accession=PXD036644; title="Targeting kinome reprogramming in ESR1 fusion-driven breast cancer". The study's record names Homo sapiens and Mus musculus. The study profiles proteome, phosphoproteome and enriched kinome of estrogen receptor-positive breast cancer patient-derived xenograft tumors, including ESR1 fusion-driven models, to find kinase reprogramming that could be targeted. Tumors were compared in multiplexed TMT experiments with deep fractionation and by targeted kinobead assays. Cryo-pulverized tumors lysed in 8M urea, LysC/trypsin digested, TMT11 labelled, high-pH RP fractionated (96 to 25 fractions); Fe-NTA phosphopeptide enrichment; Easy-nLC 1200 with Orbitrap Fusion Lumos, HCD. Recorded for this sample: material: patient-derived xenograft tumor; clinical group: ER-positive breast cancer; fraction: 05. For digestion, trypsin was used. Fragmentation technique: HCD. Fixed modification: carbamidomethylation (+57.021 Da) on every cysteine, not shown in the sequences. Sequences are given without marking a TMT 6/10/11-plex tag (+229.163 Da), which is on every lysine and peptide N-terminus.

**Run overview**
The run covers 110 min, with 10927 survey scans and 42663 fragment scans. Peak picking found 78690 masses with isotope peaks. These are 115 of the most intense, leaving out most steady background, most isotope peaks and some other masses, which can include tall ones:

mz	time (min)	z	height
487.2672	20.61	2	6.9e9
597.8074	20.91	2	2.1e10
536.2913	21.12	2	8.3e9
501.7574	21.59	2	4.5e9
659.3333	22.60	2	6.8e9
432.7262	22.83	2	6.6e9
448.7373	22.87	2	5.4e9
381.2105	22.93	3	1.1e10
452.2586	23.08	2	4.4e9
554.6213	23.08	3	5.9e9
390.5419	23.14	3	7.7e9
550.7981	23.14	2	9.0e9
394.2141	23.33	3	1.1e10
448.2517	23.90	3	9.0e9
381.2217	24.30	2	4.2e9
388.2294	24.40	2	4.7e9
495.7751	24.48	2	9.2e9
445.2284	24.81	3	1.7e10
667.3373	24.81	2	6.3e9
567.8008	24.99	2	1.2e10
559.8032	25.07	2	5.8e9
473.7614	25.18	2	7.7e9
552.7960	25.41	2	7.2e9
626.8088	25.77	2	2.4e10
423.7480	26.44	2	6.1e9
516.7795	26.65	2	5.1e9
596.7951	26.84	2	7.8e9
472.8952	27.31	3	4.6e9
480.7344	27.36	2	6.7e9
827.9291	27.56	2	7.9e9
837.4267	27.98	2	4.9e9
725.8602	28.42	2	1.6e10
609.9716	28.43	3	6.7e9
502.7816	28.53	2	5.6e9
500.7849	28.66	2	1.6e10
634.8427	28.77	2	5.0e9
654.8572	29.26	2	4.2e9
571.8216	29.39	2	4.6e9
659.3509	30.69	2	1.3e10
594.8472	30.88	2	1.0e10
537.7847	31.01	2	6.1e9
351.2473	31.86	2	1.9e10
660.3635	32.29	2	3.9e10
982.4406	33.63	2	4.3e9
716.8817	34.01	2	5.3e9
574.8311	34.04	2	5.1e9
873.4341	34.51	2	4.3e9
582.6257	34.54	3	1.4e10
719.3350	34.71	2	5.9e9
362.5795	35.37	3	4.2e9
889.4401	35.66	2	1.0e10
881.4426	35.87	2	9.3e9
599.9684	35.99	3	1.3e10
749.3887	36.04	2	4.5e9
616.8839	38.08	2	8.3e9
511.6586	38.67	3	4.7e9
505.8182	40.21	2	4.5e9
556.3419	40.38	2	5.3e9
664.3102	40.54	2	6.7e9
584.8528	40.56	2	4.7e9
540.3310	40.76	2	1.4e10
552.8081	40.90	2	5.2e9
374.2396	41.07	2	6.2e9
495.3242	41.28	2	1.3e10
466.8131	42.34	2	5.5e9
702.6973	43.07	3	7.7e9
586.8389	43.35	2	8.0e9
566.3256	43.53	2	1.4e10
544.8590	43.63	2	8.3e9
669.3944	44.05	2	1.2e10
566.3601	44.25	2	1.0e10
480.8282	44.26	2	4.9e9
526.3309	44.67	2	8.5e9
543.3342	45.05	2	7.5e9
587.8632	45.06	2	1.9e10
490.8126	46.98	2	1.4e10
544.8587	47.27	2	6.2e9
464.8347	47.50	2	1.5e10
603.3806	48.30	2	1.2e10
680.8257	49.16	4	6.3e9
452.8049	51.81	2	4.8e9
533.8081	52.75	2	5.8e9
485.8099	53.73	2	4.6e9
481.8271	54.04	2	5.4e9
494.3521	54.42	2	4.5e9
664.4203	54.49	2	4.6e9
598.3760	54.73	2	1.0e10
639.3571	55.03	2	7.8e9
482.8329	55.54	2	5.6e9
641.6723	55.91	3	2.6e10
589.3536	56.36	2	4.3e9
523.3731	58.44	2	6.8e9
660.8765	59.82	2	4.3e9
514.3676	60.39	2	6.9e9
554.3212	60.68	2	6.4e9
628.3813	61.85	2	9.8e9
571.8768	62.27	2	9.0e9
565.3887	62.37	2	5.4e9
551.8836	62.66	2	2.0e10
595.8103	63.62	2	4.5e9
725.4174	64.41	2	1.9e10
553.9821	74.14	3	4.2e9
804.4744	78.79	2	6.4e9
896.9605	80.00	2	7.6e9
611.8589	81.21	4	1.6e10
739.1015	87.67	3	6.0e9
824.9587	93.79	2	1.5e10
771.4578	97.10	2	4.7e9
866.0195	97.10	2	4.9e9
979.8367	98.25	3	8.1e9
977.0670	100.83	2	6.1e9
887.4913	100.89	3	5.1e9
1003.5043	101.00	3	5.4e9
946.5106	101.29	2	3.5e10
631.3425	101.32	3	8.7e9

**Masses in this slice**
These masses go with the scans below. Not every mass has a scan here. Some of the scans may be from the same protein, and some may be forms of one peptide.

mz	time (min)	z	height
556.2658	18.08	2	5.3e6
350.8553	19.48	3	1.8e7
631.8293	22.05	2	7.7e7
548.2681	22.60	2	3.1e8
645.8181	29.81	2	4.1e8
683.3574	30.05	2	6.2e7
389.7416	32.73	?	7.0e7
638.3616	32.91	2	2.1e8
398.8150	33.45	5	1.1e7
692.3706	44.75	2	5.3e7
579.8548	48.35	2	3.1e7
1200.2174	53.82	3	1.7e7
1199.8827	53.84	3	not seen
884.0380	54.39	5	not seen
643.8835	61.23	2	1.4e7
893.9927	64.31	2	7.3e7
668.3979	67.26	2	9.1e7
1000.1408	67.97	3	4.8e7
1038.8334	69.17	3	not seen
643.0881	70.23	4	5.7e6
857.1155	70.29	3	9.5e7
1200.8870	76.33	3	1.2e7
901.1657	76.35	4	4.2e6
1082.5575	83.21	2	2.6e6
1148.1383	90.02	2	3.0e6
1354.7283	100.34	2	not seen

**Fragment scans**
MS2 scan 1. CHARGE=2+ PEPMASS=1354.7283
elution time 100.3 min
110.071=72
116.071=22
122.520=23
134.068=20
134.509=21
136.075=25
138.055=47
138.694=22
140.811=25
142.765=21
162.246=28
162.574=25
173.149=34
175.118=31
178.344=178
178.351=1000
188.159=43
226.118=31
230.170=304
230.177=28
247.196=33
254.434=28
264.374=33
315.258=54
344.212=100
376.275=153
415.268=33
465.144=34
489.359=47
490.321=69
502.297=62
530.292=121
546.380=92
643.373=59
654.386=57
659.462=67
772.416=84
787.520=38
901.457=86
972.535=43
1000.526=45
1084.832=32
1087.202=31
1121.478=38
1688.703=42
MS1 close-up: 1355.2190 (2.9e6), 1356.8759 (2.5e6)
Potential peptides:
1. NWIEEVTGM[Oxidation]SIGPNFQLGLK isolated at M+1 (prob. 85%)
2. NWIEEVTGMSIGP[Oxidation]NFQLGLK isolated at M+1 (prob. 15%)
Too few site-determining ions to place the modification firmly.
Labelled peaks (top candidate): [(230.170, "cleaved tag"), (344.212, "b1"), (376.275, "y1"), (489.359, "y2"), (502.297, "a2"), (530.292, "b2"), (546.380, "y3"), (643.373, "b3"), (659.462, "y4"), (772.416, "b4"), (787.520, "y5"), (901.457, "b5"), (972.535, "a6"), (1000.526, "b6")]

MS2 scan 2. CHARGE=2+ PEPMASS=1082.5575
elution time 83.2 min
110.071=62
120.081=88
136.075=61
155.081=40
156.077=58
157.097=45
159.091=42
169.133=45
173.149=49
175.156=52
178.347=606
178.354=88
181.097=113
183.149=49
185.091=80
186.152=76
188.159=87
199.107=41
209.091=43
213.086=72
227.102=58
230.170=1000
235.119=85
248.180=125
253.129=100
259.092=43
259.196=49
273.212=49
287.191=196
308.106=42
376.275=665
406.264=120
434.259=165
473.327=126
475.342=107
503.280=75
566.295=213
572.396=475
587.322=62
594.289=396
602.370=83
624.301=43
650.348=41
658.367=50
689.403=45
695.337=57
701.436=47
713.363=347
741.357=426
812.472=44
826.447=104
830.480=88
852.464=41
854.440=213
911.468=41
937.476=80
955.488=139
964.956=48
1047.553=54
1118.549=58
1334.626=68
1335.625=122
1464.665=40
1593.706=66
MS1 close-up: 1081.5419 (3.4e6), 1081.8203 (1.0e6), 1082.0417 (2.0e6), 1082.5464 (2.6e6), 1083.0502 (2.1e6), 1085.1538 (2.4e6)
Potential peptides:
1. GFCFITYTDEEPVK (prob. 99%)
Labelled peaks: [(120.081, "Imm-F"), (136.075, "Imm-Y"), (199.107, "internal-EP-CO"), (209.091, "internal-EP-H2O"), (227.102, "internal-EP"), (230.170, "cleaved tag"), (259.092, "internal-EE"), (259.196, "a1"), (287.191, "b1"), (308.106, "internal-FC"), (376.275, "y1"), (406.264, "a2"), (434.259, "b2"), (475.342, "y2"), (566.295, "a3"), (572.396, "y3"), (594.289, "b3"), (701.436, "y4"), (713.363, "a4"), (741.357, "b4"), (812.472, "y5-H2O"), (826.447, "a5"), (830.480, "y5"), (854.440, "b5"), (937.476, "b6-H2O"), (955.488, "b6"), (1118.549, "b7"), (1334.626, "b9")]

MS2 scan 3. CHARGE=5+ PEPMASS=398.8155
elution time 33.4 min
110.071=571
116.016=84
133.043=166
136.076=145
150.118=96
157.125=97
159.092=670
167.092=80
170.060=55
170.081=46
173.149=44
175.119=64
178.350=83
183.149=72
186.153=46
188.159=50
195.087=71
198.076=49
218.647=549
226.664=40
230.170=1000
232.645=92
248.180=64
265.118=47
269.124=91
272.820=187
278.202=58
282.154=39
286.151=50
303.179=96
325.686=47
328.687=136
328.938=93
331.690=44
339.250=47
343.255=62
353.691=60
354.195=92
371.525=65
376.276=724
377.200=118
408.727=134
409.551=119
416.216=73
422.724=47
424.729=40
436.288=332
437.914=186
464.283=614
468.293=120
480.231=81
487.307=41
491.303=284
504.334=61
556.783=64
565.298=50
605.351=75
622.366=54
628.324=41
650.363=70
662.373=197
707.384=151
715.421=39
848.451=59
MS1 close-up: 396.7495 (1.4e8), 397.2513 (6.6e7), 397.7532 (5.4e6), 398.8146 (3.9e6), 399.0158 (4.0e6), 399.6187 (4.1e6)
Potential peptides:
1. PHWGHERPLCDK (prob. 99%)
Labelled peaks: [(110.071, "Imm-H"), (133.043, "Imm-C(cam)"), (159.092, "Imm-W"), (167.092, "internal-GH-CO"), (195.087, "internal-GH"), (230.170, "cleaved tag"), (232.645, "b2++"), (282.154, "b5+++"), (286.151, "internal-ER"), (325.686, "b3++"), (354.195, "b4++"), (376.276, "y1"), (377.200, "b7+++"), (409.551, "b8+++"), (422.724, "b5++"), (436.288, "a2"), (464.283, "b2"), (480.231, "internal-GHER"), (491.303, "y2"), (556.783, "b7-NH3++"), (565.298, "b7++"), (622.366, "a3"), (650.363, "b3"), (707.384, "b4")]

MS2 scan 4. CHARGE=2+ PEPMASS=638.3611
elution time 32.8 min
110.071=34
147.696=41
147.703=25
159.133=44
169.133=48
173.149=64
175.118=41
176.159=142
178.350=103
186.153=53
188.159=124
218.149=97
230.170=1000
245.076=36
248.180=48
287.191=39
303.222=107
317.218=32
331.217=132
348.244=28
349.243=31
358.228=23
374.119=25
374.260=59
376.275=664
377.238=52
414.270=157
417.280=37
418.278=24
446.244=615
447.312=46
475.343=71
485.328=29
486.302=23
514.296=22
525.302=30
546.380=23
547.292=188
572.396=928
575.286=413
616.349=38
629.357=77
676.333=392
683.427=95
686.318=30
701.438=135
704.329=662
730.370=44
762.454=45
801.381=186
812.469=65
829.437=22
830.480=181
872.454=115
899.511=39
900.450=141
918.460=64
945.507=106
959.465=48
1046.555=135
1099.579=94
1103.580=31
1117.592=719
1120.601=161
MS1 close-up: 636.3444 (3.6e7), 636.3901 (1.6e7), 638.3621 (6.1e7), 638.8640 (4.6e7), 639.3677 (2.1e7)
Against scan 2, the neutral mass is about 888.39 Da lighter. Shared peaks include scan 2's y1, y2, y3, y4 and y5. Shifted by that mass: scan 2's b9 to 446.244 (b2 here).
Potential peptides:
1. TDEEPVK (prob. 99%)
Labelled peaks: [(230.170, "cleaved tag"), (245.076, "internal-DE"), (303.222, "a1"), (331.217, "b1"), (374.119, "internal-DEE"), (376.275, "y1"), (446.244, "b2"), (475.343, "y2"), (547.292, "a3"), (572.396, "y3"), (575.286, "b3"), (629.357, "parent-H2O++"), (676.333, "a4"), (683.427, "y4-H2O"), (686.318, "b4-H2O"), (701.438, "y4"), (704.329, "b4"), (801.381, "b5"), (812.469, "y5-H2O"), (830.480, "y5"), (872.454, "a6"), (900.450, "b6"), (945.507, "y6")]

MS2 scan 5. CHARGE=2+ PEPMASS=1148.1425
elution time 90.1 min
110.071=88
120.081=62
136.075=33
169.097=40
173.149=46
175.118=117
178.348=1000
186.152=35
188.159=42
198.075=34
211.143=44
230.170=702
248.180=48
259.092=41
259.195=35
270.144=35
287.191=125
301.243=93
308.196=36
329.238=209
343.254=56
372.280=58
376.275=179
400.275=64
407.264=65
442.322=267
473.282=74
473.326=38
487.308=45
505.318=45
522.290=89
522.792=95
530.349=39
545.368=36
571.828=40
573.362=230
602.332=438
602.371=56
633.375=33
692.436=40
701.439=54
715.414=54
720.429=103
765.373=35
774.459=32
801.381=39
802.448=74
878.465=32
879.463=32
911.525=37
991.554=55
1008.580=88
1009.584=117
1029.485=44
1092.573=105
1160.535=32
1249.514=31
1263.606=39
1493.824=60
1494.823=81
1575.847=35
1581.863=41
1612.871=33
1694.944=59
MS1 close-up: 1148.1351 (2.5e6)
Potential peptides:
1. VLMFPATLTPSTSSQEK (prob. 50%)
2. GLSDISPSTSLPPLVEGQLR (prob. 35%)
Different peptides fit this precursor.
Labelled peaks (top candidate): [(120.081, "Imm-F"), (230.170, "cleaved tag"), (270.144, "internal-PAT"), (301.243, "a1"), (329.238, "b1"), (376.275, "y1"), (442.322, "b2"), (487.308, "y2-H2O"), (505.318, "y2"), (545.368, "a3"), (573.362, "b3"), (633.375, "y3"), (692.436, "a4"), (720.429, "b4"), (1092.573, "y8")]

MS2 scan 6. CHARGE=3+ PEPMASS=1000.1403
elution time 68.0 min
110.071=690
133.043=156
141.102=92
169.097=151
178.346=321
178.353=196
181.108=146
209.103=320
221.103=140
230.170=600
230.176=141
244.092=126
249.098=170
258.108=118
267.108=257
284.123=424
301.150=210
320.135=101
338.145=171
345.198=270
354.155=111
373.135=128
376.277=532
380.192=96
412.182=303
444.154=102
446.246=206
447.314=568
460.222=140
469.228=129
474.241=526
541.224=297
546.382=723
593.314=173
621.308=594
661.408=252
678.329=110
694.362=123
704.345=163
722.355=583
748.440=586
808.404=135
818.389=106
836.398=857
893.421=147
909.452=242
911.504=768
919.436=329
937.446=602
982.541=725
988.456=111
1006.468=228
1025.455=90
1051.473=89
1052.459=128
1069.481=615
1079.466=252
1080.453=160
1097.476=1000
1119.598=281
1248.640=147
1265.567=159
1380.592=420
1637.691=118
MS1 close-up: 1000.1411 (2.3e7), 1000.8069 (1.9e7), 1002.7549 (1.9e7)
Potential peptides:
1. DEFTNTCPADQEIEHAYSDVAK (prob. 99%)
Labelled peaks: [(110.071, "Imm-H"), (133.043, "Imm-C(cam)"), (141.102, "internal-PA-CO"), (169.097, "internal-PA"), (181.108, "internal-HA-CO"), (209.103, "internal-HA"), (230.170, "cleaved tag"), (244.092, "internal-DQ"), (249.098, "internal-EH-H2O"), (258.108, "internal-QE"), (267.108, "internal-EH"), (284.123, "internal-PAD"), (320.135, "internal-EHA-H2O"), (338.145, "internal-EHA"), (345.198, "b1"), (373.135, "internal-DQE"), (376.277, "y1"), (380.192, "internal-IEH"), (412.182, "internal-PADQ"), (444.154, "internal-CPAD"), (446.246, "a2"), (447.314, "y2"), (474.241, "b2"), (541.224, "internal-PADQE"), (546.382, "y3"), (593.314, "a3"), (621.308, "b3"), (661.408, "y4"), (694.362, "a4"), (704.345, "b4-H2O"), (722.355, "b4"), (748.440, "y5"), (808.404, "a5"), (818.389, "b5-H2O"), (836.398, "b5"), (909.452, "a6"), (911.504, "y6"), (919.436, "b6-H2O"), (937.446, "b6"), (982.541, "y7"), (1069.481, "a7"), (1079.466, "b7-H2O"), (1080.453, "b7-NH3"), (1097.476, "b7"), (1119.598, "y8"), (1248.640, "y9"), (1265.567, "b9"), (1380.592, "b10"), (1637.691, "b12")]

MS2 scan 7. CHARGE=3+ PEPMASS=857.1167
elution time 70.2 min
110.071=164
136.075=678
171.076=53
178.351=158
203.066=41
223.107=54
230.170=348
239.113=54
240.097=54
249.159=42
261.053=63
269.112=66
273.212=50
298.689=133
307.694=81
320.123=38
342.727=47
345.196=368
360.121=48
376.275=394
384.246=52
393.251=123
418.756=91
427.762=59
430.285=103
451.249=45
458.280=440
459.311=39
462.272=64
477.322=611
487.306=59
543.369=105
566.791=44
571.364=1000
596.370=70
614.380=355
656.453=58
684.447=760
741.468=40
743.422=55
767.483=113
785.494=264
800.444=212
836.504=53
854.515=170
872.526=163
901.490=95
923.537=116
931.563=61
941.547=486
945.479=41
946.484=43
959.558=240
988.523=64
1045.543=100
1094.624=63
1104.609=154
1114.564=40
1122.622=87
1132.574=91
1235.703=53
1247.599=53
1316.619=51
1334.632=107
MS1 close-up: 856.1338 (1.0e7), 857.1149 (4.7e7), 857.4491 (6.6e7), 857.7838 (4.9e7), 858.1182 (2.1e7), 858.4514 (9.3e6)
Potential peptides:
1. DLLLTSSYLSDSGSTGEHTK (prob. 99%)
Labelled peaks: [(110.071, "Imm-H"), (136.075, "Imm-Y"), (203.066, "internal-SD"), (230.170, "cleaved tag"), (239.113, "internal-HT"), (298.689, "y3-H2O++"), (307.694, "y3++"), (345.196, "b1"), (376.275, "y1"), (430.285, "a2"), (451.249, "y6++"), (458.280, "b2"), (459.311, "y2-H2O"), (477.322, "y2"), (543.369, "a3"), (566.791, "y9++"), (571.364, "b3"), (596.370, "y3-H2O"), (614.380, "y3"), (656.453, "a4"), (684.447, "b4"), (743.422, "y4"), (767.483, "b5-H2O"), (785.494, "b5"), (800.444, "y5"), (854.515, "b6-H2O"), (872.526, "b6"), (901.490, "y6"), (931.563, "a7"), (941.547, "b7-H2O"), (959.558, "b7"), (988.523, "y7"), (1045.543, "y8"), (1094.624, "a8"), (1104.609, "b8-H2O"), (1114.564, "y9-H2O"), (1122.622, "b8"), (1132.574, "y9"), (1235.703, "b9"), (1247.599, "y10"), (1316.619, "y11-H2O"), (1334.632, "y11")]

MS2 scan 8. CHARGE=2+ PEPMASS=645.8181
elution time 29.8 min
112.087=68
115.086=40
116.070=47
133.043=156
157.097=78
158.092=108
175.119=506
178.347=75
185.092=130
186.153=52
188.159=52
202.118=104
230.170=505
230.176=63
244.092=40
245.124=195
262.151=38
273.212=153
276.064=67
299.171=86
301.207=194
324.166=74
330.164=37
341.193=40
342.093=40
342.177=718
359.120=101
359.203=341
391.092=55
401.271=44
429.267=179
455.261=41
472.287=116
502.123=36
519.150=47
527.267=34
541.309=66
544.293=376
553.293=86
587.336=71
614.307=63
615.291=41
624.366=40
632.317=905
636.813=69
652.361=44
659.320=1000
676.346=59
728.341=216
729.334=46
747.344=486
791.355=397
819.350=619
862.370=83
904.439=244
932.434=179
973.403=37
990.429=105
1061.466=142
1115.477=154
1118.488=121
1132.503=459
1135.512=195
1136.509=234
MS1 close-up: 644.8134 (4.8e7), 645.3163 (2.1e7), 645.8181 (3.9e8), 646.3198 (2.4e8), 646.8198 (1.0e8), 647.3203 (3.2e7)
Potential peptides:
1. AQDDCLPSR (prob. 99%)
Labelled peaks: [(112.087, "Imm-R-NH3"), (133.043, "Imm-C(cam)"), (157.097, "internal-PS-CO"), (158.092, "y1-NH3"), (175.119, "y1"), (185.092, "internal-PS"), (230.170, "cleaved tag"), (244.092, "internal-QD"), (245.124, "y2-NH3"), (262.151, "y2"), (273.212, "a1"), (276.064, "internal-DC"), (301.207, "b1"), (341.193, "y3-H2O"), (342.177, "y3-NH3"), (359.120, "internal-QDD"), (359.203, "y3"), (391.092, "internal-DDC"), (401.271, "a2"), (429.267, "b2"), (455.261, "y4-NH3"), (472.287, "y4"), (519.150, "internal-QDDC"), (527.267, "b3-NH3"), (544.293, "b3"), (614.307, "y5-H2O"), (615.291, "y5-NH3"), (632.317, "y5"), (636.813, "parent-H2O++"), (659.320, "b4"), (729.334, "y6-H2O"), (747.344, "y6"), (791.355, "a5"), (819.350, "b5"), (862.370, "y7"), (904.439, "a6"), (932.434, "b6"), (973.403, "y8-NH3"), (990.429, "y8")]

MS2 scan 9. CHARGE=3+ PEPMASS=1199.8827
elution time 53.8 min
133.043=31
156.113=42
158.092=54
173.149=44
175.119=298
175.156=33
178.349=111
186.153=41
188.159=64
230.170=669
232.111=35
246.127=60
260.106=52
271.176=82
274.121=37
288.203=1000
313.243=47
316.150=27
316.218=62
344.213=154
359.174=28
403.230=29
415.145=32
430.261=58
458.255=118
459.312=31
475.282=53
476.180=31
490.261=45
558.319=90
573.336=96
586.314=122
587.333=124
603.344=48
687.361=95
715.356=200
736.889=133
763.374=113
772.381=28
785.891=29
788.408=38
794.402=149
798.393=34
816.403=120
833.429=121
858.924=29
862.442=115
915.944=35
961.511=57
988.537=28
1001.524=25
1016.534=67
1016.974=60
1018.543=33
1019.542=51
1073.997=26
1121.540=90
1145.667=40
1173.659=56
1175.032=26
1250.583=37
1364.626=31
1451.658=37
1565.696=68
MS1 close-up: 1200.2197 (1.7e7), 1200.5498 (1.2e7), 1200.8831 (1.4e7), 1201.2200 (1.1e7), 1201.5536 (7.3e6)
Potential peptides:
1. NNQETKPSDDENSDNSNECVVCLSDLR (prob. 99%)
Labelled peaks: [(133.043, "Imm-C(cam)"), (158.092, "y1-NH3"), (175.119, "y1"), (230.170, "cleaved tag"), (232.111, "internal-CV-CO"), (246.127, "internal-CL-CO"), (260.106, "internal-CV"), (271.176, "y2-NH3"), (274.121, "internal-CL"), (288.203, "y2"), (316.150, "internal-LSD"), (316.218, "a1"), (344.213, "b1"), (359.174, "internal-CVV"), (403.230, "y3"), (415.145, "internal-PSDD"), (430.261, "a2"), (458.255, "b2"), (459.312, "internal-TK"), (476.180, "internal-CLSD"), (490.261, "y4"), (558.319, "a3"), (586.314, "b3"), (587.333, "b6++"), (603.344, "y5"), (687.361, "a4"), (715.356, "b4"), (736.889, "b9++"), (763.374, "y6"), (785.891, "b10-NH3++"), (788.408, "a5"), (794.402, "b10++"), (798.393, "b5-H2O"), (816.403, "b5"), (858.924, "b11++"), (862.442, "y7"), (915.944, "b12++"), (961.511, "y8"), (1016.974, "b14++"), (1073.997, "b15++"), (1121.540, "y9"), (1145.667, "a6"), (1173.659, "b6"), (1250.583, "y10"), (1364.626, "y11"), (1451.658, "y12"), (1565.696, "y13")]

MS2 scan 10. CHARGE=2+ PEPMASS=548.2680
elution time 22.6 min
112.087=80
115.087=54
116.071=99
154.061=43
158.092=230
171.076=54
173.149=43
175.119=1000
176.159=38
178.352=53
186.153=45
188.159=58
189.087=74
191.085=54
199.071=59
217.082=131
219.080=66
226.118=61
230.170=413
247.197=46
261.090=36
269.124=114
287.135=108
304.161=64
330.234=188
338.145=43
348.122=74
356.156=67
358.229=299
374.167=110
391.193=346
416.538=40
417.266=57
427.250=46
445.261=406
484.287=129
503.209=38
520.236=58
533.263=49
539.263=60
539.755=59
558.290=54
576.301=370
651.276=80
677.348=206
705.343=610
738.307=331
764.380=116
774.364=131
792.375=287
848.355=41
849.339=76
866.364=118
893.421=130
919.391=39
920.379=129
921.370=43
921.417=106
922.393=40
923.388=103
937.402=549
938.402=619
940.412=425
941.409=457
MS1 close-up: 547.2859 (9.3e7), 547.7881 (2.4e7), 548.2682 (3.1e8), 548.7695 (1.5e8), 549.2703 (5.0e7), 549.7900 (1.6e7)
Potential peptides:
1. QSMESER (prob. 99%)
Labelled peaks: [(112.087, "Imm-R-NH3"), (158.092, "y1-NH3"), (175.119, "y1"), (189.087, "internal-ES-CO"), (191.085, "internal-SM-CO"), (199.071, "internal-ES-H2O"), (217.082, "internal-ES"), (219.080, "internal-SM"), (230.170, "cleaved tag"), (261.090, "internal-ME"), (287.135, "y2-NH3"), (304.161, "y2"), (330.234, "a1"), (348.122, "internal-SME"), (358.229, "b1"), (374.167, "y3-NH3"), (391.193, "y3"), (417.266, "a2"), (427.250, "b2-H2O"), (445.261, "b2"), (503.209, "y4-NH3"), (520.236, "y4"), (539.263, "parent-H2O++"), (539.755, "parent-NH3++"), (558.290, "b3-H2O"), (576.301, "b3"), (651.276, "y5"), (677.348, "a4"), (705.343, "b4"), (738.307, "y6"), (764.380, "a5"), (774.364, "b5-H2O"), (792.375, "b5"), (893.421, "a6"), (921.417, "b6")]

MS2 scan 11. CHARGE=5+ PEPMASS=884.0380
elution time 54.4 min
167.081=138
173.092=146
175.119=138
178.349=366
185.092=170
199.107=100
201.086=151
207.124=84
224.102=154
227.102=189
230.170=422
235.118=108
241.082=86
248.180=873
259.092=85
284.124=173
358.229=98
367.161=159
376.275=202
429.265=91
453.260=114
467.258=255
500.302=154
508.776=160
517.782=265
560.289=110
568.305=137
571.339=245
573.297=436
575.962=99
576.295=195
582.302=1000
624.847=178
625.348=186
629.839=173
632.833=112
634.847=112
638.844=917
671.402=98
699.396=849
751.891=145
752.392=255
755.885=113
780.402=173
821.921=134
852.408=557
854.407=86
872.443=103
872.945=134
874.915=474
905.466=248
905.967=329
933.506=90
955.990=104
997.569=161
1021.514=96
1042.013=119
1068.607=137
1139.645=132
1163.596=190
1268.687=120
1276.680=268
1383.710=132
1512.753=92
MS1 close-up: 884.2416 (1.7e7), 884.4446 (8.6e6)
Potential peptides: unassigned

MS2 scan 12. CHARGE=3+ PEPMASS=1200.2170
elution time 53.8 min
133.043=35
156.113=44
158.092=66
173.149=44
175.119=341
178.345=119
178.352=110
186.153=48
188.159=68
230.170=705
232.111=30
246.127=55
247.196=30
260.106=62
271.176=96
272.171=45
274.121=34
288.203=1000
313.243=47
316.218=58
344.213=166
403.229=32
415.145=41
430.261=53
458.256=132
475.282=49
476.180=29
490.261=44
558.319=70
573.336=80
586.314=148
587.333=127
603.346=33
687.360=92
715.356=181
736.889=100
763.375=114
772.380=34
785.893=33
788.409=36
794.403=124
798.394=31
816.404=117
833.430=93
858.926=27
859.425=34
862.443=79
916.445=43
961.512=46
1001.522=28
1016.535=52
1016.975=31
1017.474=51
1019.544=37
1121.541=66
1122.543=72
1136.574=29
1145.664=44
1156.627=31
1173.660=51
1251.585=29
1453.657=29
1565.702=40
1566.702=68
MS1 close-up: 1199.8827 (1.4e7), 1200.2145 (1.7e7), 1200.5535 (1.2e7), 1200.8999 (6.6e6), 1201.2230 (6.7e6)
Potential peptides:
1. NNQETKPSDDENSDNSNECVVCLSDLR isolated at M+1 (prob. 80%)
2. NNQETKPSDDEN[Deamidated]SDNSNECVVCLSDLR (prob. 5%)
Either deamidation, or the instrument picked a heavier isotope.
Labelled peaks (top candidate): [(133.043, "Imm-C(cam)"), (158.092, "y1-NH3"), (175.119, "y1"), (230.170, "cleaved tag"), (232.111, "internal-CV-CO"), (246.127, "internal-CL-CO"), (260.106, "internal-CV"), (271.176, "y2-NH3"), (274.121, "internal-CL"), (288.203, "y2"), (316.218, "a1"), (344.213, "b1"), (403.229, "y3"), (415.145, "internal-PSDD"), (430.261, "a2"), (458.256, "b2"), (476.180, "internal-CLSD"), (490.261, "y4"), (558.319, "a3"), (586.314, "b3"), (587.333, "b6++"), (603.346, "y5"), (687.360, "a4"), (715.356, "b4"), (736.889, "b9++"), (763.375, "y6"), (785.893, "b10-NH3++"), (788.409, "a5"), (794.403, "b10++"), (798.394, "b5-H2O"), (816.404, "b5"), (858.926, "b11++"), (859.425, "b11++ M+1"), (862.443, "y7"), (961.512, "y8"), (1016.975, "b14++"), (1017.474, "b14++ M+1"), (1121.541, "y9"), (1122.543, "y9 M+1"), (1145.664, "a6"), (1156.627, "b6-NH3"), (1173.660, "b6"), (1565.702, "y13"), (1566.702, "y13 M+1")]

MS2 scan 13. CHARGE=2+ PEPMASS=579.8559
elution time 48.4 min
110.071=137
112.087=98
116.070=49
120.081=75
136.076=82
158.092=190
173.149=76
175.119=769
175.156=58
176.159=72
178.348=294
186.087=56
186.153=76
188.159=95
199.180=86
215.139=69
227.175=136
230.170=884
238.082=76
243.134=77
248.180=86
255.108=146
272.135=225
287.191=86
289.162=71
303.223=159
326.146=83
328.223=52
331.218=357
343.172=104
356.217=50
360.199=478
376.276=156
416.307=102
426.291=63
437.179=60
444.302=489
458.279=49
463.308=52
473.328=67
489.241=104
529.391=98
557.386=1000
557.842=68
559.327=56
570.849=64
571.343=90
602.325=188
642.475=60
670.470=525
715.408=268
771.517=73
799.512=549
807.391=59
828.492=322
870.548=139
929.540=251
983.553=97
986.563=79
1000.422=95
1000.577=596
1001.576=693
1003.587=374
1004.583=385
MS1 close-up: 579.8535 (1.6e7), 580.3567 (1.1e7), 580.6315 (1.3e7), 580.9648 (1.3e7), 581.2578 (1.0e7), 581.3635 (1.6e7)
Potential peptides:
1. TILIEANR (prob. 99%)
Labelled peaks: [(112.087, "Imm-R-NH3"), (158.092, "y1-NH3"), (175.119, "y1"), (186.087, "internal-AN"), (199.180, "internal-IL-CO"), (215.139, "internal-IE-CO"), (227.175, "internal-IL"), (230.170, "cleaved tag"), (243.134, "internal-IE"), (272.135, "y2-NH3"), (289.162, "y2"), (303.223, "a1"), (331.218, "b1"), (343.172, "y3-NH3"), (356.217, "internal-LIE"), (360.199, "y3"), (416.307, "a2"), (426.291, "b2-H2O"), (444.302, "b2"), (489.241, "y4"), (529.391, "a3"), (557.386, "b3"), (570.849, "parent-H2O++"), (571.343, "parent-NH3++"), (602.325, "y5"), (642.475, "a4"), (670.470, "b4"), (715.408, "y6"), (771.517, "a5"), (799.512, "b5"), (828.492, "y7"), (870.548, "b6")]

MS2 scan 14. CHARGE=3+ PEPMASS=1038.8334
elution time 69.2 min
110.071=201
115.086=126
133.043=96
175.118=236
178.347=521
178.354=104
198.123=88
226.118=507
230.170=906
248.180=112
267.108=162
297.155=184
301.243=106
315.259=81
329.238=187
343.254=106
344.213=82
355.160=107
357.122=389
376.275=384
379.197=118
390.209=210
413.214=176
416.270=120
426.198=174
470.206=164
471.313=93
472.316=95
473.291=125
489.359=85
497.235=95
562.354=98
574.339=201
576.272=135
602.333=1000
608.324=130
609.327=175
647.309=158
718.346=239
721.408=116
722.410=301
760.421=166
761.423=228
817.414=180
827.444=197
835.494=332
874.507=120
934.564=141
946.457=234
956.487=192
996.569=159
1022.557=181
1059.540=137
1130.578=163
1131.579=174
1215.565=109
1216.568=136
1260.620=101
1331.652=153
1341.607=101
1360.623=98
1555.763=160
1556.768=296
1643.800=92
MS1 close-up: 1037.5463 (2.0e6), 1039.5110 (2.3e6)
Potential peptides:
1. VSGEPQQ[Deamidated]SGDGSLSPQAEAIEVAAGESAGR (prob. 98%)
Labelled peaks: [(175.118, "y1"), (230.170, "cleaved tag"), (297.155, "internal-PQA"), (301.243, "a1"), (329.238, "b1"), (355.160, "internal-EPQ"), (390.209, "y4"), (416.270, "b2"), (426.198, "internal-PQAE"), (473.291, "b3"), (497.235, "internal-PQAEA"), (574.339, "a4"), (576.272, "y6"), (602.333, "b4"), (647.309, "y7"), (718.346, "y8"), (817.414, "y9"), (827.444, "b6"), (946.457, "y10"), (956.487, "b7"), (1059.540, "y11"), (1130.578, "y12"), (1131.579, "y12 M+1"), (1215.565, "b10"), (1216.568, "b10 M+1"), (1341.607, "b12-H2O"), (1555.763, "y16"), (1556.768, "y16 M+1")]

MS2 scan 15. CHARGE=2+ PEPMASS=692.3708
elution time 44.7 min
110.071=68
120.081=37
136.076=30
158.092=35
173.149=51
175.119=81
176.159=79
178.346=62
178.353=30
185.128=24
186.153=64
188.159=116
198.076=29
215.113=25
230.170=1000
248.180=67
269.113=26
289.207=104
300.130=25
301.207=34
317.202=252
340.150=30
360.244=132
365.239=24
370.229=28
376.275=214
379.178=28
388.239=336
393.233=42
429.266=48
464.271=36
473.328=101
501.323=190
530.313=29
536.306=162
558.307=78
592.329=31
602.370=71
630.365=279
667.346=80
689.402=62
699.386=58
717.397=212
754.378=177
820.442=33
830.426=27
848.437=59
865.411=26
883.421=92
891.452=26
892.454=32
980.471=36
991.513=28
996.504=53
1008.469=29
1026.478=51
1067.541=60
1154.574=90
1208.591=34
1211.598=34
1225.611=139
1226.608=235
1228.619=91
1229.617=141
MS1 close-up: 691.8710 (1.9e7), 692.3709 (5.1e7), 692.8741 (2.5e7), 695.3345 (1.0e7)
Potential peptides:
1. SALESMCK (prob. 99%)
Labelled peaks: [(185.128, "internal-AL"), (230.170, "cleaved tag"), (289.207, "a1"), (317.202, "b1"), (360.244, "a2"), (370.229, "b2-H2O"), (376.275, "y1"), (388.239, "b2"), (473.328, "a3"), (501.323, "b3"), (536.306, "y2"), (602.370, "a4"), (630.365, "b4"), (667.346, "y3"), (689.402, "a5"), (699.386, "b5-H2O"), (717.397, "b5"), (754.378, "y4"), (820.442, "a6"), (830.426, "b6-H2O"), (848.437, "b6"), (865.411, "y5-H2O"), (883.421, "y5"), (980.471, "a7"), (996.504, "y6"), (1008.469, "b7"), (1067.541, "y7")]

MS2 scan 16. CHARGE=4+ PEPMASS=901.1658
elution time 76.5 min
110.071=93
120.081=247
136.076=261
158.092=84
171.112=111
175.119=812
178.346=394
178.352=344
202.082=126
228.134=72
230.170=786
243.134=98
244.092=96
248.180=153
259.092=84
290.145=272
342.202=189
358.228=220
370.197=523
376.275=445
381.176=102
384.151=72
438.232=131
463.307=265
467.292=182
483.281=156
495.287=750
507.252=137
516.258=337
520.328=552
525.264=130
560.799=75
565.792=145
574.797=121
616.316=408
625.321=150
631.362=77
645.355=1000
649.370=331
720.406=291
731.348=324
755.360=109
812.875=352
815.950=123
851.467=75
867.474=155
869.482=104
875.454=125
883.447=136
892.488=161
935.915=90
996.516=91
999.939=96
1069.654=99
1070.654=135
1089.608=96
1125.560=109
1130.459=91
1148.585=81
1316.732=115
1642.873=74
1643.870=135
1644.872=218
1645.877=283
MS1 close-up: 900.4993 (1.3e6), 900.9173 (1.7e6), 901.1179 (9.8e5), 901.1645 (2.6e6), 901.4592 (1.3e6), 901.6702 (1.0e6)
Potential peptides:
1. QHPPADSSVTMEDMNEYSNIEEFAEGSK isolated at M+1 (prob. 85%)
2. QHPPADSSVTMEDMNEYSN[Deamidated]IEEFAEGSK (prob. 10%)
3. QHPPADSSVTMEDMN[Deamidated]EYSNIEEFAEGSK (prob. 5%)
Either deamidation, or the instrument picked a heavier isotope.
Labelled peaks (top candidate): [(110.071, "Imm-H"), (120.081, "Imm-F"), (136.076, "Imm-Y"), (202.082, "internal-SN"), (228.134, "internal-NI"), (230.170, "cleaved tag"), (243.134, "internal-IE"), (244.092, "internal-NE"), (259.092, "internal-EE"), (358.228, "b1"), (376.275, "y1"), (381.176, "internal-PPAD"), (438.232, "b6++"), (463.307, "y2"), (467.292, "a2"), (495.287, "b2"), (516.258, "b8-H2O++"), (520.328, "y3"), (525.264, "b8++"), (565.792, "b9-H2O++"), (574.797, "b9++"), (616.316, "b10-H2O++"), (625.321, "b10++"), (631.362, "y4-H2O"), (649.370, "y4"), (720.406, "y5"), (755.360, "b12++"), (812.875, "b13++"), (867.474, "y6"), (875.454, "b6"), (996.516, "y7"), (999.939, "b16++"), (1125.560, "y8"), (1148.585, "b9")]

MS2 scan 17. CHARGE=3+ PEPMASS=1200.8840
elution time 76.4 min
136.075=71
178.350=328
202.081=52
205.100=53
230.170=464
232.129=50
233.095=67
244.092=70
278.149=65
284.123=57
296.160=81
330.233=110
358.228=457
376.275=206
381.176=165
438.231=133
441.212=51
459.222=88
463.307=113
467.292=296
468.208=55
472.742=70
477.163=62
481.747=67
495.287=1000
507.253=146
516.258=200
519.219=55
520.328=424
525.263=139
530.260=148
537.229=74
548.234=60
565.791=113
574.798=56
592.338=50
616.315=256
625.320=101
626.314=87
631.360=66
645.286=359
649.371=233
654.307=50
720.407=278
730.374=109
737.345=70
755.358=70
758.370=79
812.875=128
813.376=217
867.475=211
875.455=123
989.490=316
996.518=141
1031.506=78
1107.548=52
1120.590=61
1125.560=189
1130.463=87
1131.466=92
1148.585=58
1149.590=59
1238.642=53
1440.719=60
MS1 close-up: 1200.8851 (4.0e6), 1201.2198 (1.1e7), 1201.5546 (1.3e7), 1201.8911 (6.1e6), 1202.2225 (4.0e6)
Potential peptides:
1. QHPPADSSVTMEDMNEYSNIEEFAEGSK (prob. 99%)
Labelled peaks: [(136.075, "Imm-Y"), (202.081, "internal-SN"), (205.100, "internal-TM-CO"), (230.170, "cleaved tag"), (233.095, "internal-TM"), (244.092, "internal-NE"), (284.123, "internal-PAD"), (330.233, "a1"), (358.228, "b1"), (376.275, "y1"), (381.176, "internal-PPAD"), (438.231, "b6++"), (463.307, "y2"), (467.292, "a2"), (468.208, "internal-PPADS"), (472.742, "b7-H2O++"), (477.163, "internal-TMED"), (481.747, "b7++"), (495.287, "b2"), (516.258, "b8-H2O++"), (520.328, "y3"), (525.263, "b8++"), (565.791, "b9-H2O++"), (574.798, "b9++"), (592.338, "b3"), (616.315, "b10-H2O++"), (625.320, "b10++"), (631.360, "y4-H2O"), (649.371, "y4"), (720.407, "y5"), (755.358, "b12++"), (812.875, "b13++"), (813.376, "b13++ M+1"), (867.475, "y6"), (875.455, "b6"), (996.518, "y7"), (1031.506, "b8-H2O"), (1107.548, "y8-H2O"), (1120.590, "a9"), (1125.560, "y8"), (1148.585, "b9"), (1149.590, "b9 M+1"), (1238.642, "y9")]

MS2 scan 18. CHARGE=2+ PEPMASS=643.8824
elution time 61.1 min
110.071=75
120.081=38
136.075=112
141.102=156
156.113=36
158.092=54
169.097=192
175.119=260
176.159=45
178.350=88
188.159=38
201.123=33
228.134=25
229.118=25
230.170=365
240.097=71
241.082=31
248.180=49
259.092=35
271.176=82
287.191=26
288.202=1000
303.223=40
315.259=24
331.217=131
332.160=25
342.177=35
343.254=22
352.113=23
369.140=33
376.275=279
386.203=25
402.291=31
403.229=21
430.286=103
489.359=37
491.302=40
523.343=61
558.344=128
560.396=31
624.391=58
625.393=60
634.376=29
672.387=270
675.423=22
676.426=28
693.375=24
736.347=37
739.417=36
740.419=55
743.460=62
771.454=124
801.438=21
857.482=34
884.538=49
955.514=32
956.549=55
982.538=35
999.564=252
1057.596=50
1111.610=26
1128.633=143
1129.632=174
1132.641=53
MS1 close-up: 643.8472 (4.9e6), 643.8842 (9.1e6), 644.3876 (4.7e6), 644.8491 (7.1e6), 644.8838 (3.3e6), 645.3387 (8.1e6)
Potential peptides:
1. TVQNVLDLR (prob. 99%)
Labelled peaks: [(158.092, "y1-NH3"), (175.119, "y1"), (201.123, "internal-LD-CO"), (228.134, "internal-VQ"), (229.118, "internal-LD"), (230.170, "cleaved tag"), (271.176, "y2-NH3"), (288.202, "y2"), (303.223, "a1"), (331.217, "b1"), (342.177, "internal-VQN"), (386.203, "y3-NH3"), (402.291, "a2"), (403.229, "y3"), (430.286, "b2"), (558.344, "b3"), (672.387, "b4"), (743.460, "a5"), (771.454, "b5"), (857.482, "y7"), (884.538, "b6"), (956.549, "y8"), (982.538, "b7-NH3"), (999.564, "b7")]

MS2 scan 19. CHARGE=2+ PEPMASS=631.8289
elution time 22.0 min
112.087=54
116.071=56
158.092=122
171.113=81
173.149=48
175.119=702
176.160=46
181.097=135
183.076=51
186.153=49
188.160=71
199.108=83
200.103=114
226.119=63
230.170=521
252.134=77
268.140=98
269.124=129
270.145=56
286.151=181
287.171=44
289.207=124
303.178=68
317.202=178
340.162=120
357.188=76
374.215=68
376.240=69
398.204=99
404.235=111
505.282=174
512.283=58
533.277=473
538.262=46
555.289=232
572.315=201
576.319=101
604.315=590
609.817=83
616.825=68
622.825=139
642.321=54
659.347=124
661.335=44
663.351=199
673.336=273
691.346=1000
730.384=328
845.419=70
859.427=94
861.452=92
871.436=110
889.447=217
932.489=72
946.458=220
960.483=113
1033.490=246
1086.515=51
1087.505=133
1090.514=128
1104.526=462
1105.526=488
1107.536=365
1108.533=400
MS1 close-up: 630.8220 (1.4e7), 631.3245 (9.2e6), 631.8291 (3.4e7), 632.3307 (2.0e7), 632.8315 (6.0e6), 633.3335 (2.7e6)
Potential peptides:
1. SSEASPTAQR (prob. 99%)
Labelled peaks: [(112.087, "Imm-R-NH3"), (158.092, "y1-NH3"), (171.113, "internal-PT-CO"), (175.119, "y1"), (181.097, "internal-PT-H2O"), (199.108, "internal-PT"), (200.103, "internal-AQ"), (230.170, "cleaved tag"), (252.134, "internal-PTA-H2O"), (270.145, "internal-PTA"), (286.151, "y2-NH3"), (289.207, "a1"), (303.178, "y2"), (317.202, "b1"), (357.188, "y3-NH3"), (374.215, "y3"), (376.240, "a2"), (398.204, "internal-PTAQ"), (404.235, "b2"), (505.282, "a3"), (533.277, "b3"), (555.289, "y5-NH3"), (572.315, "y5"), (576.319, "a4"), (604.315, "b4"), (622.825, "parent-H2O++"), (642.321, "y6-NH3"), (659.347, "y6"), (663.351, "a5"), (673.336, "b5-H2O"), (691.346, "b5"), (730.384, "y7"), (859.427, "y8"), (861.452, "a7"), (871.436, "b7-H2O"), (889.447, "b7"), (932.489, "a8"), (946.458, "y9"), (960.483, "b8")]

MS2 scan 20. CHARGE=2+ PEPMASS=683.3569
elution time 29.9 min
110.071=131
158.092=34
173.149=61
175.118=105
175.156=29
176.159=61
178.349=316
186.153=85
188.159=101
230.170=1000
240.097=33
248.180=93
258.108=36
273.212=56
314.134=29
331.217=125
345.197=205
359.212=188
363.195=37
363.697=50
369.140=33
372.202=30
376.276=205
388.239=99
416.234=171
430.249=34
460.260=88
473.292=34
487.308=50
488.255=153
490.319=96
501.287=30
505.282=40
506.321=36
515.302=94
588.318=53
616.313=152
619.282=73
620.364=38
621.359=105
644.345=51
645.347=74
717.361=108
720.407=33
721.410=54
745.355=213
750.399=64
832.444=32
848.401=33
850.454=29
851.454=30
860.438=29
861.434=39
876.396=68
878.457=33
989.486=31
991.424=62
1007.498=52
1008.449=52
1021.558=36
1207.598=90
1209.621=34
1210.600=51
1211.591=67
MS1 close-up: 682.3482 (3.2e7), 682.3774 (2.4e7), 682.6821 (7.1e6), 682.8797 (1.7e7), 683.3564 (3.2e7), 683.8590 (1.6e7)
Potential peptides:
1. EEQEMNK (prob. 99%)
Labelled peaks: [(230.170, "cleaved tag"), (331.217, "a1"), (359.212, "b1"), (376.276, "y1"), (460.260, "a2"), (473.292, "y2-NH3"), (488.255, "b2"), (490.319, "y2"), (588.318, "a3"), (616.313, "b3"), (621.359, "y3"), (717.361, "a4"), (745.355, "b4"), (750.399, "y4"), (848.401, "a5"), (861.434, "y5-NH3"), (876.396, "b5"), (878.457, "y5"), (989.486, "y6-H2O"), (1007.498, "y6")]

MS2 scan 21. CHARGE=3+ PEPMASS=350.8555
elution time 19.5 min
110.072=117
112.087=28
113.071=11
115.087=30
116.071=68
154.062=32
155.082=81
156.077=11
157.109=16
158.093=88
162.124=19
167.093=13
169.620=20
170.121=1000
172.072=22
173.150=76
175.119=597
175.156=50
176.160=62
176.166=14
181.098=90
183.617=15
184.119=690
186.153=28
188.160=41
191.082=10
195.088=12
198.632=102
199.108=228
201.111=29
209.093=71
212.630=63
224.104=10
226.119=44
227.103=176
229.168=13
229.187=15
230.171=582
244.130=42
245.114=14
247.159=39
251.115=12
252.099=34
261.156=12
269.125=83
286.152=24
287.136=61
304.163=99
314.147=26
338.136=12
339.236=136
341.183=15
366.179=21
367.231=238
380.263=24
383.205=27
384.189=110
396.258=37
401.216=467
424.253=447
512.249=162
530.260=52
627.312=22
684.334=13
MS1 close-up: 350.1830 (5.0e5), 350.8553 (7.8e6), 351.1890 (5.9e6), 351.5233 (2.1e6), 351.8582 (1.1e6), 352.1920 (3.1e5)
Potential peptides:
1. HGPEPER (prob. 99%)
Labelled peaks: [(110.072, "Imm-H"), (112.087, "Imm-R-NH3"), (155.082, "internal-GP"), (157.109, "y1-H2O"), (158.093, "y1-NH3"), (175.119, "y1"), (184.119, "b1++"), (199.108, "internal-PE-CO"), (201.111, "y3++"), (209.093, "internal-PE-H2O"), (212.630, "b2++"), (227.103, "internal-PE"), (230.171, "cleaved tag"), (261.156, "b3++"), (286.152, "y2-H2O"), (287.136, "y2-NH3"), (304.163, "y2"), (339.236, "a1"), (367.231, "b1"), (383.205, "y3-H2O"), (384.189, "y3-NH3"), (396.258, "a2"), (401.216, "y3"), (424.253, "b2"), (512.249, "y4-H2O"), (530.260, "y4"), (627.312, "y5"), (684.334, "y6")]

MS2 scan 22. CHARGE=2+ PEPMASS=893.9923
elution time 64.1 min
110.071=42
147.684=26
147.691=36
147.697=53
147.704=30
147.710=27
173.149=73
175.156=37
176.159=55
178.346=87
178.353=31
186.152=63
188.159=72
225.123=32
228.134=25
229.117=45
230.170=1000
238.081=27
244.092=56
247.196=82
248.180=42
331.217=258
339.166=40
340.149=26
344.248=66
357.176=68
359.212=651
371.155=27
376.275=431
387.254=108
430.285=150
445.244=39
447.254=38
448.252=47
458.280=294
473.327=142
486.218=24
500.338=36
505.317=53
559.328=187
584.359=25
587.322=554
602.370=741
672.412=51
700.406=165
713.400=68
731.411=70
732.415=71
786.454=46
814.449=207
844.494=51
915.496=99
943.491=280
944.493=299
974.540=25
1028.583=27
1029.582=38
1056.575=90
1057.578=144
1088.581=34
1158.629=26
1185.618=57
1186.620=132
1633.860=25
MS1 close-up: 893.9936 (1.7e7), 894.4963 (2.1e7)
Potential peptides:
1. EVELNELEPEK (prob. 99%)
Labelled peaks: [(228.134, "internal-LN"), (229.117, "internal-VE"), (230.170, "cleaved tag"), (244.092, "internal-NE"), (331.217, "a1"), (339.166, "internal-ELN-H2O"), (357.176, "internal-ELN"), (359.212, "b1"), (376.275, "y1"), (430.285, "a2"), (458.280, "b2"), (486.218, "internal-ELNE"), (505.317, "y2"), (559.328, "a3"), (584.359, "y3-H2O"), (587.322, "b3"), (602.370, "y3"), (672.412, "a4"), (700.406, "b4"), (713.400, "y4-H2O"), (731.411, "y4"), (786.454, "a5"), (814.449, "b5"), (844.494, "y5"), (915.496, "a6"), (943.491, "b6"), (944.493, "b6 M+1"), (1028.583, "a7"), (1056.575, "b7"), (1185.618, "b8")]

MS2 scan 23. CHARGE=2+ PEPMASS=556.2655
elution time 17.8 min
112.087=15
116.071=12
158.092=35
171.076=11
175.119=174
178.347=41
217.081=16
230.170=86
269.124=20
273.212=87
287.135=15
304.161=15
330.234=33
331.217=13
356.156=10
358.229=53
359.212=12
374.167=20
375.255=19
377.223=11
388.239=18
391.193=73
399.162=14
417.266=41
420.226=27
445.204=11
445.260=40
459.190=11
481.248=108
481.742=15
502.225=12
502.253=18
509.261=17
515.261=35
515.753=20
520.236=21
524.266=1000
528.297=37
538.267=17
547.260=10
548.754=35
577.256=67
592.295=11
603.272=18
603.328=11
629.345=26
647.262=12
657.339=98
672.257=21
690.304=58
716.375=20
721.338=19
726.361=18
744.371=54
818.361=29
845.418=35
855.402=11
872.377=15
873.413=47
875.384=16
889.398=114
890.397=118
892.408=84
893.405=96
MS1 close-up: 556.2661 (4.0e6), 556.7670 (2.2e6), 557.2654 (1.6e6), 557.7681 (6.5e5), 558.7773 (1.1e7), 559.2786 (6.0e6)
Compared with scan 10, the neutral mass is about 15.99 Da heavier. Recurring here: that scan's b1, b2, y1, y2, y3 and y4. Moved by the same mass: scan 10's b3 to 592.295, b4 to 721.338.
Potential peptides:
1. QSM[Oxidation]ESER (prob. 99%)
Labelled peaks: [(112.087, "Imm-R-NH3"), (158.092, "y1-NH3"), (175.119, "y1"), (230.170, "cleaved tag"), (287.135, "y2-NH3"), (304.161, "y2"), (330.234, "a1"), (358.229, "b1"), (374.167, "y3-NH3"), (391.193, "y3"), (417.266, "a2"), (445.260, "b2"), (502.225, "y4-H2O"), (520.236, "y4"), (524.266, "parent-CH4SO++"), (528.297, "b3-CH4SO"), (547.260, "parent-H2O++"), (592.295, "b3"), (603.272, "y5-CH4SO"), (657.339, "b4-CH4SO"), (690.304, "y6-CH4SO"), (721.338, "b4"), (744.371, "b5-CH4SO"), (873.413, "b6-CH4SO")]

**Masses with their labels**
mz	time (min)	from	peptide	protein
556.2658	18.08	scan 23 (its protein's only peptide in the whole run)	QSM[Oxidation]ESER	KCMF1 (rests on one peptide)
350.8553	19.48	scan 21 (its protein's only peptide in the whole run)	HGPEPER	SAMD1 (rests on one peptide)
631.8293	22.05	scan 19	SSEASPTAQR	BRAP
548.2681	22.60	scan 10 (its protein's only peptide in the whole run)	QSMESER	KCMF1 (rests on one peptide)
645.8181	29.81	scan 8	AQDDCLPSR	Hrg
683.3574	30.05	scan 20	EEQEMNK	BRAP
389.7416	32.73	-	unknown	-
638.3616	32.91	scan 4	TDEEPVK	HNRNPDL
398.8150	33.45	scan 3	PHWGHERPLCDK	Hrg
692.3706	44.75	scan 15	SALESMCK	GTF2I (or a close relative)
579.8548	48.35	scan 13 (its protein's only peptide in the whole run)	TILIEANR	Fmnl1 (rests on one peptide)
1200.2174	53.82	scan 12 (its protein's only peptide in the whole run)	NNQETKPSDDENSDNSNECVVCLSDLR isolated at M+1 (uncertain)	MGRN1 (rests on one peptide)
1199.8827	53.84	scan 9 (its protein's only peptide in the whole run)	NNQETKPSDDENSDNSNECVVCLSDLR	MGRN1 (rests on one peptide)
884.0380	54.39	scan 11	unknown	-
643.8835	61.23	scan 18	TVQNVLDLR	NAV1
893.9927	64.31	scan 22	EVELNELEPEK	SLC3A2
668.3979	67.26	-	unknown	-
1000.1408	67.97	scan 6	DEFTNTCPADQEIEHAYSDVAK	CLIC6
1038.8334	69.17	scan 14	VSGEPQQ[Deamidated]SGDGSLSPQAEAIEVAAGESAGR	CLIC6
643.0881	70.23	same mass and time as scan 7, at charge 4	DLLLTSSYLSDSGSTGEHTK	SLC3A2
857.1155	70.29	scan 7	DLLLTSSYLSDSGSTGEHTK	SLC3A2
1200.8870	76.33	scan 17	QHPPADSSVTMEDMNEYSNIEEFAEGSK	HNRNPDL
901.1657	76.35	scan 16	QHPPADSSVTMEDMNEYSNIEEFAEGSK isolated at M+1	HNRNPDL
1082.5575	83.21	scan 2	GFCFITYTDEEPVK	HNRNPDL
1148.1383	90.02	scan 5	VLMFPATLTPSTSSQEK (only a guess)	-
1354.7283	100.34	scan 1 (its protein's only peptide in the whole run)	NWIEEVTGM[Oxidation]SIGPNFQLGLK isolated at M+1 (site uncertain)	CNN3 (rests on one peptide)

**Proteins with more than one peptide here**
- Scans 2, 4, 16 and 17: 3 peptides of Heterogeneous nuclear ribonucleoprotein D-like (HNRNPDL, O14979). These scans cover residues 110-137 and 275-288 of its 420 residues.
- Scans 3 and 8: 2 peptides of Histidine-rich glycoprotein (Hrg, Q9ESB3, Mus musculus). These scans cover residues 85-93 and 255-266 of its 525 residues.
- Scans 6 and 14: 2 peptides of Chloride intracellular channel protein 6 (CLIC6, Q96NY7). These scans cover residues 292-321 and 680-701 of its 704 residues.
- Scans 7 and 22: 2 peptides of Amino acid transporter heavy chain SLC3A2 (SLC3A2, P08195). These scans cover residues 112-122 and 397-416 of its 630 residues.
- Scans 19 and 20: 2 peptides of BRCA1-associated protein (BRAP, Q7Z569). These scans cover residues 93-102 and 489-495 of its 592 residues.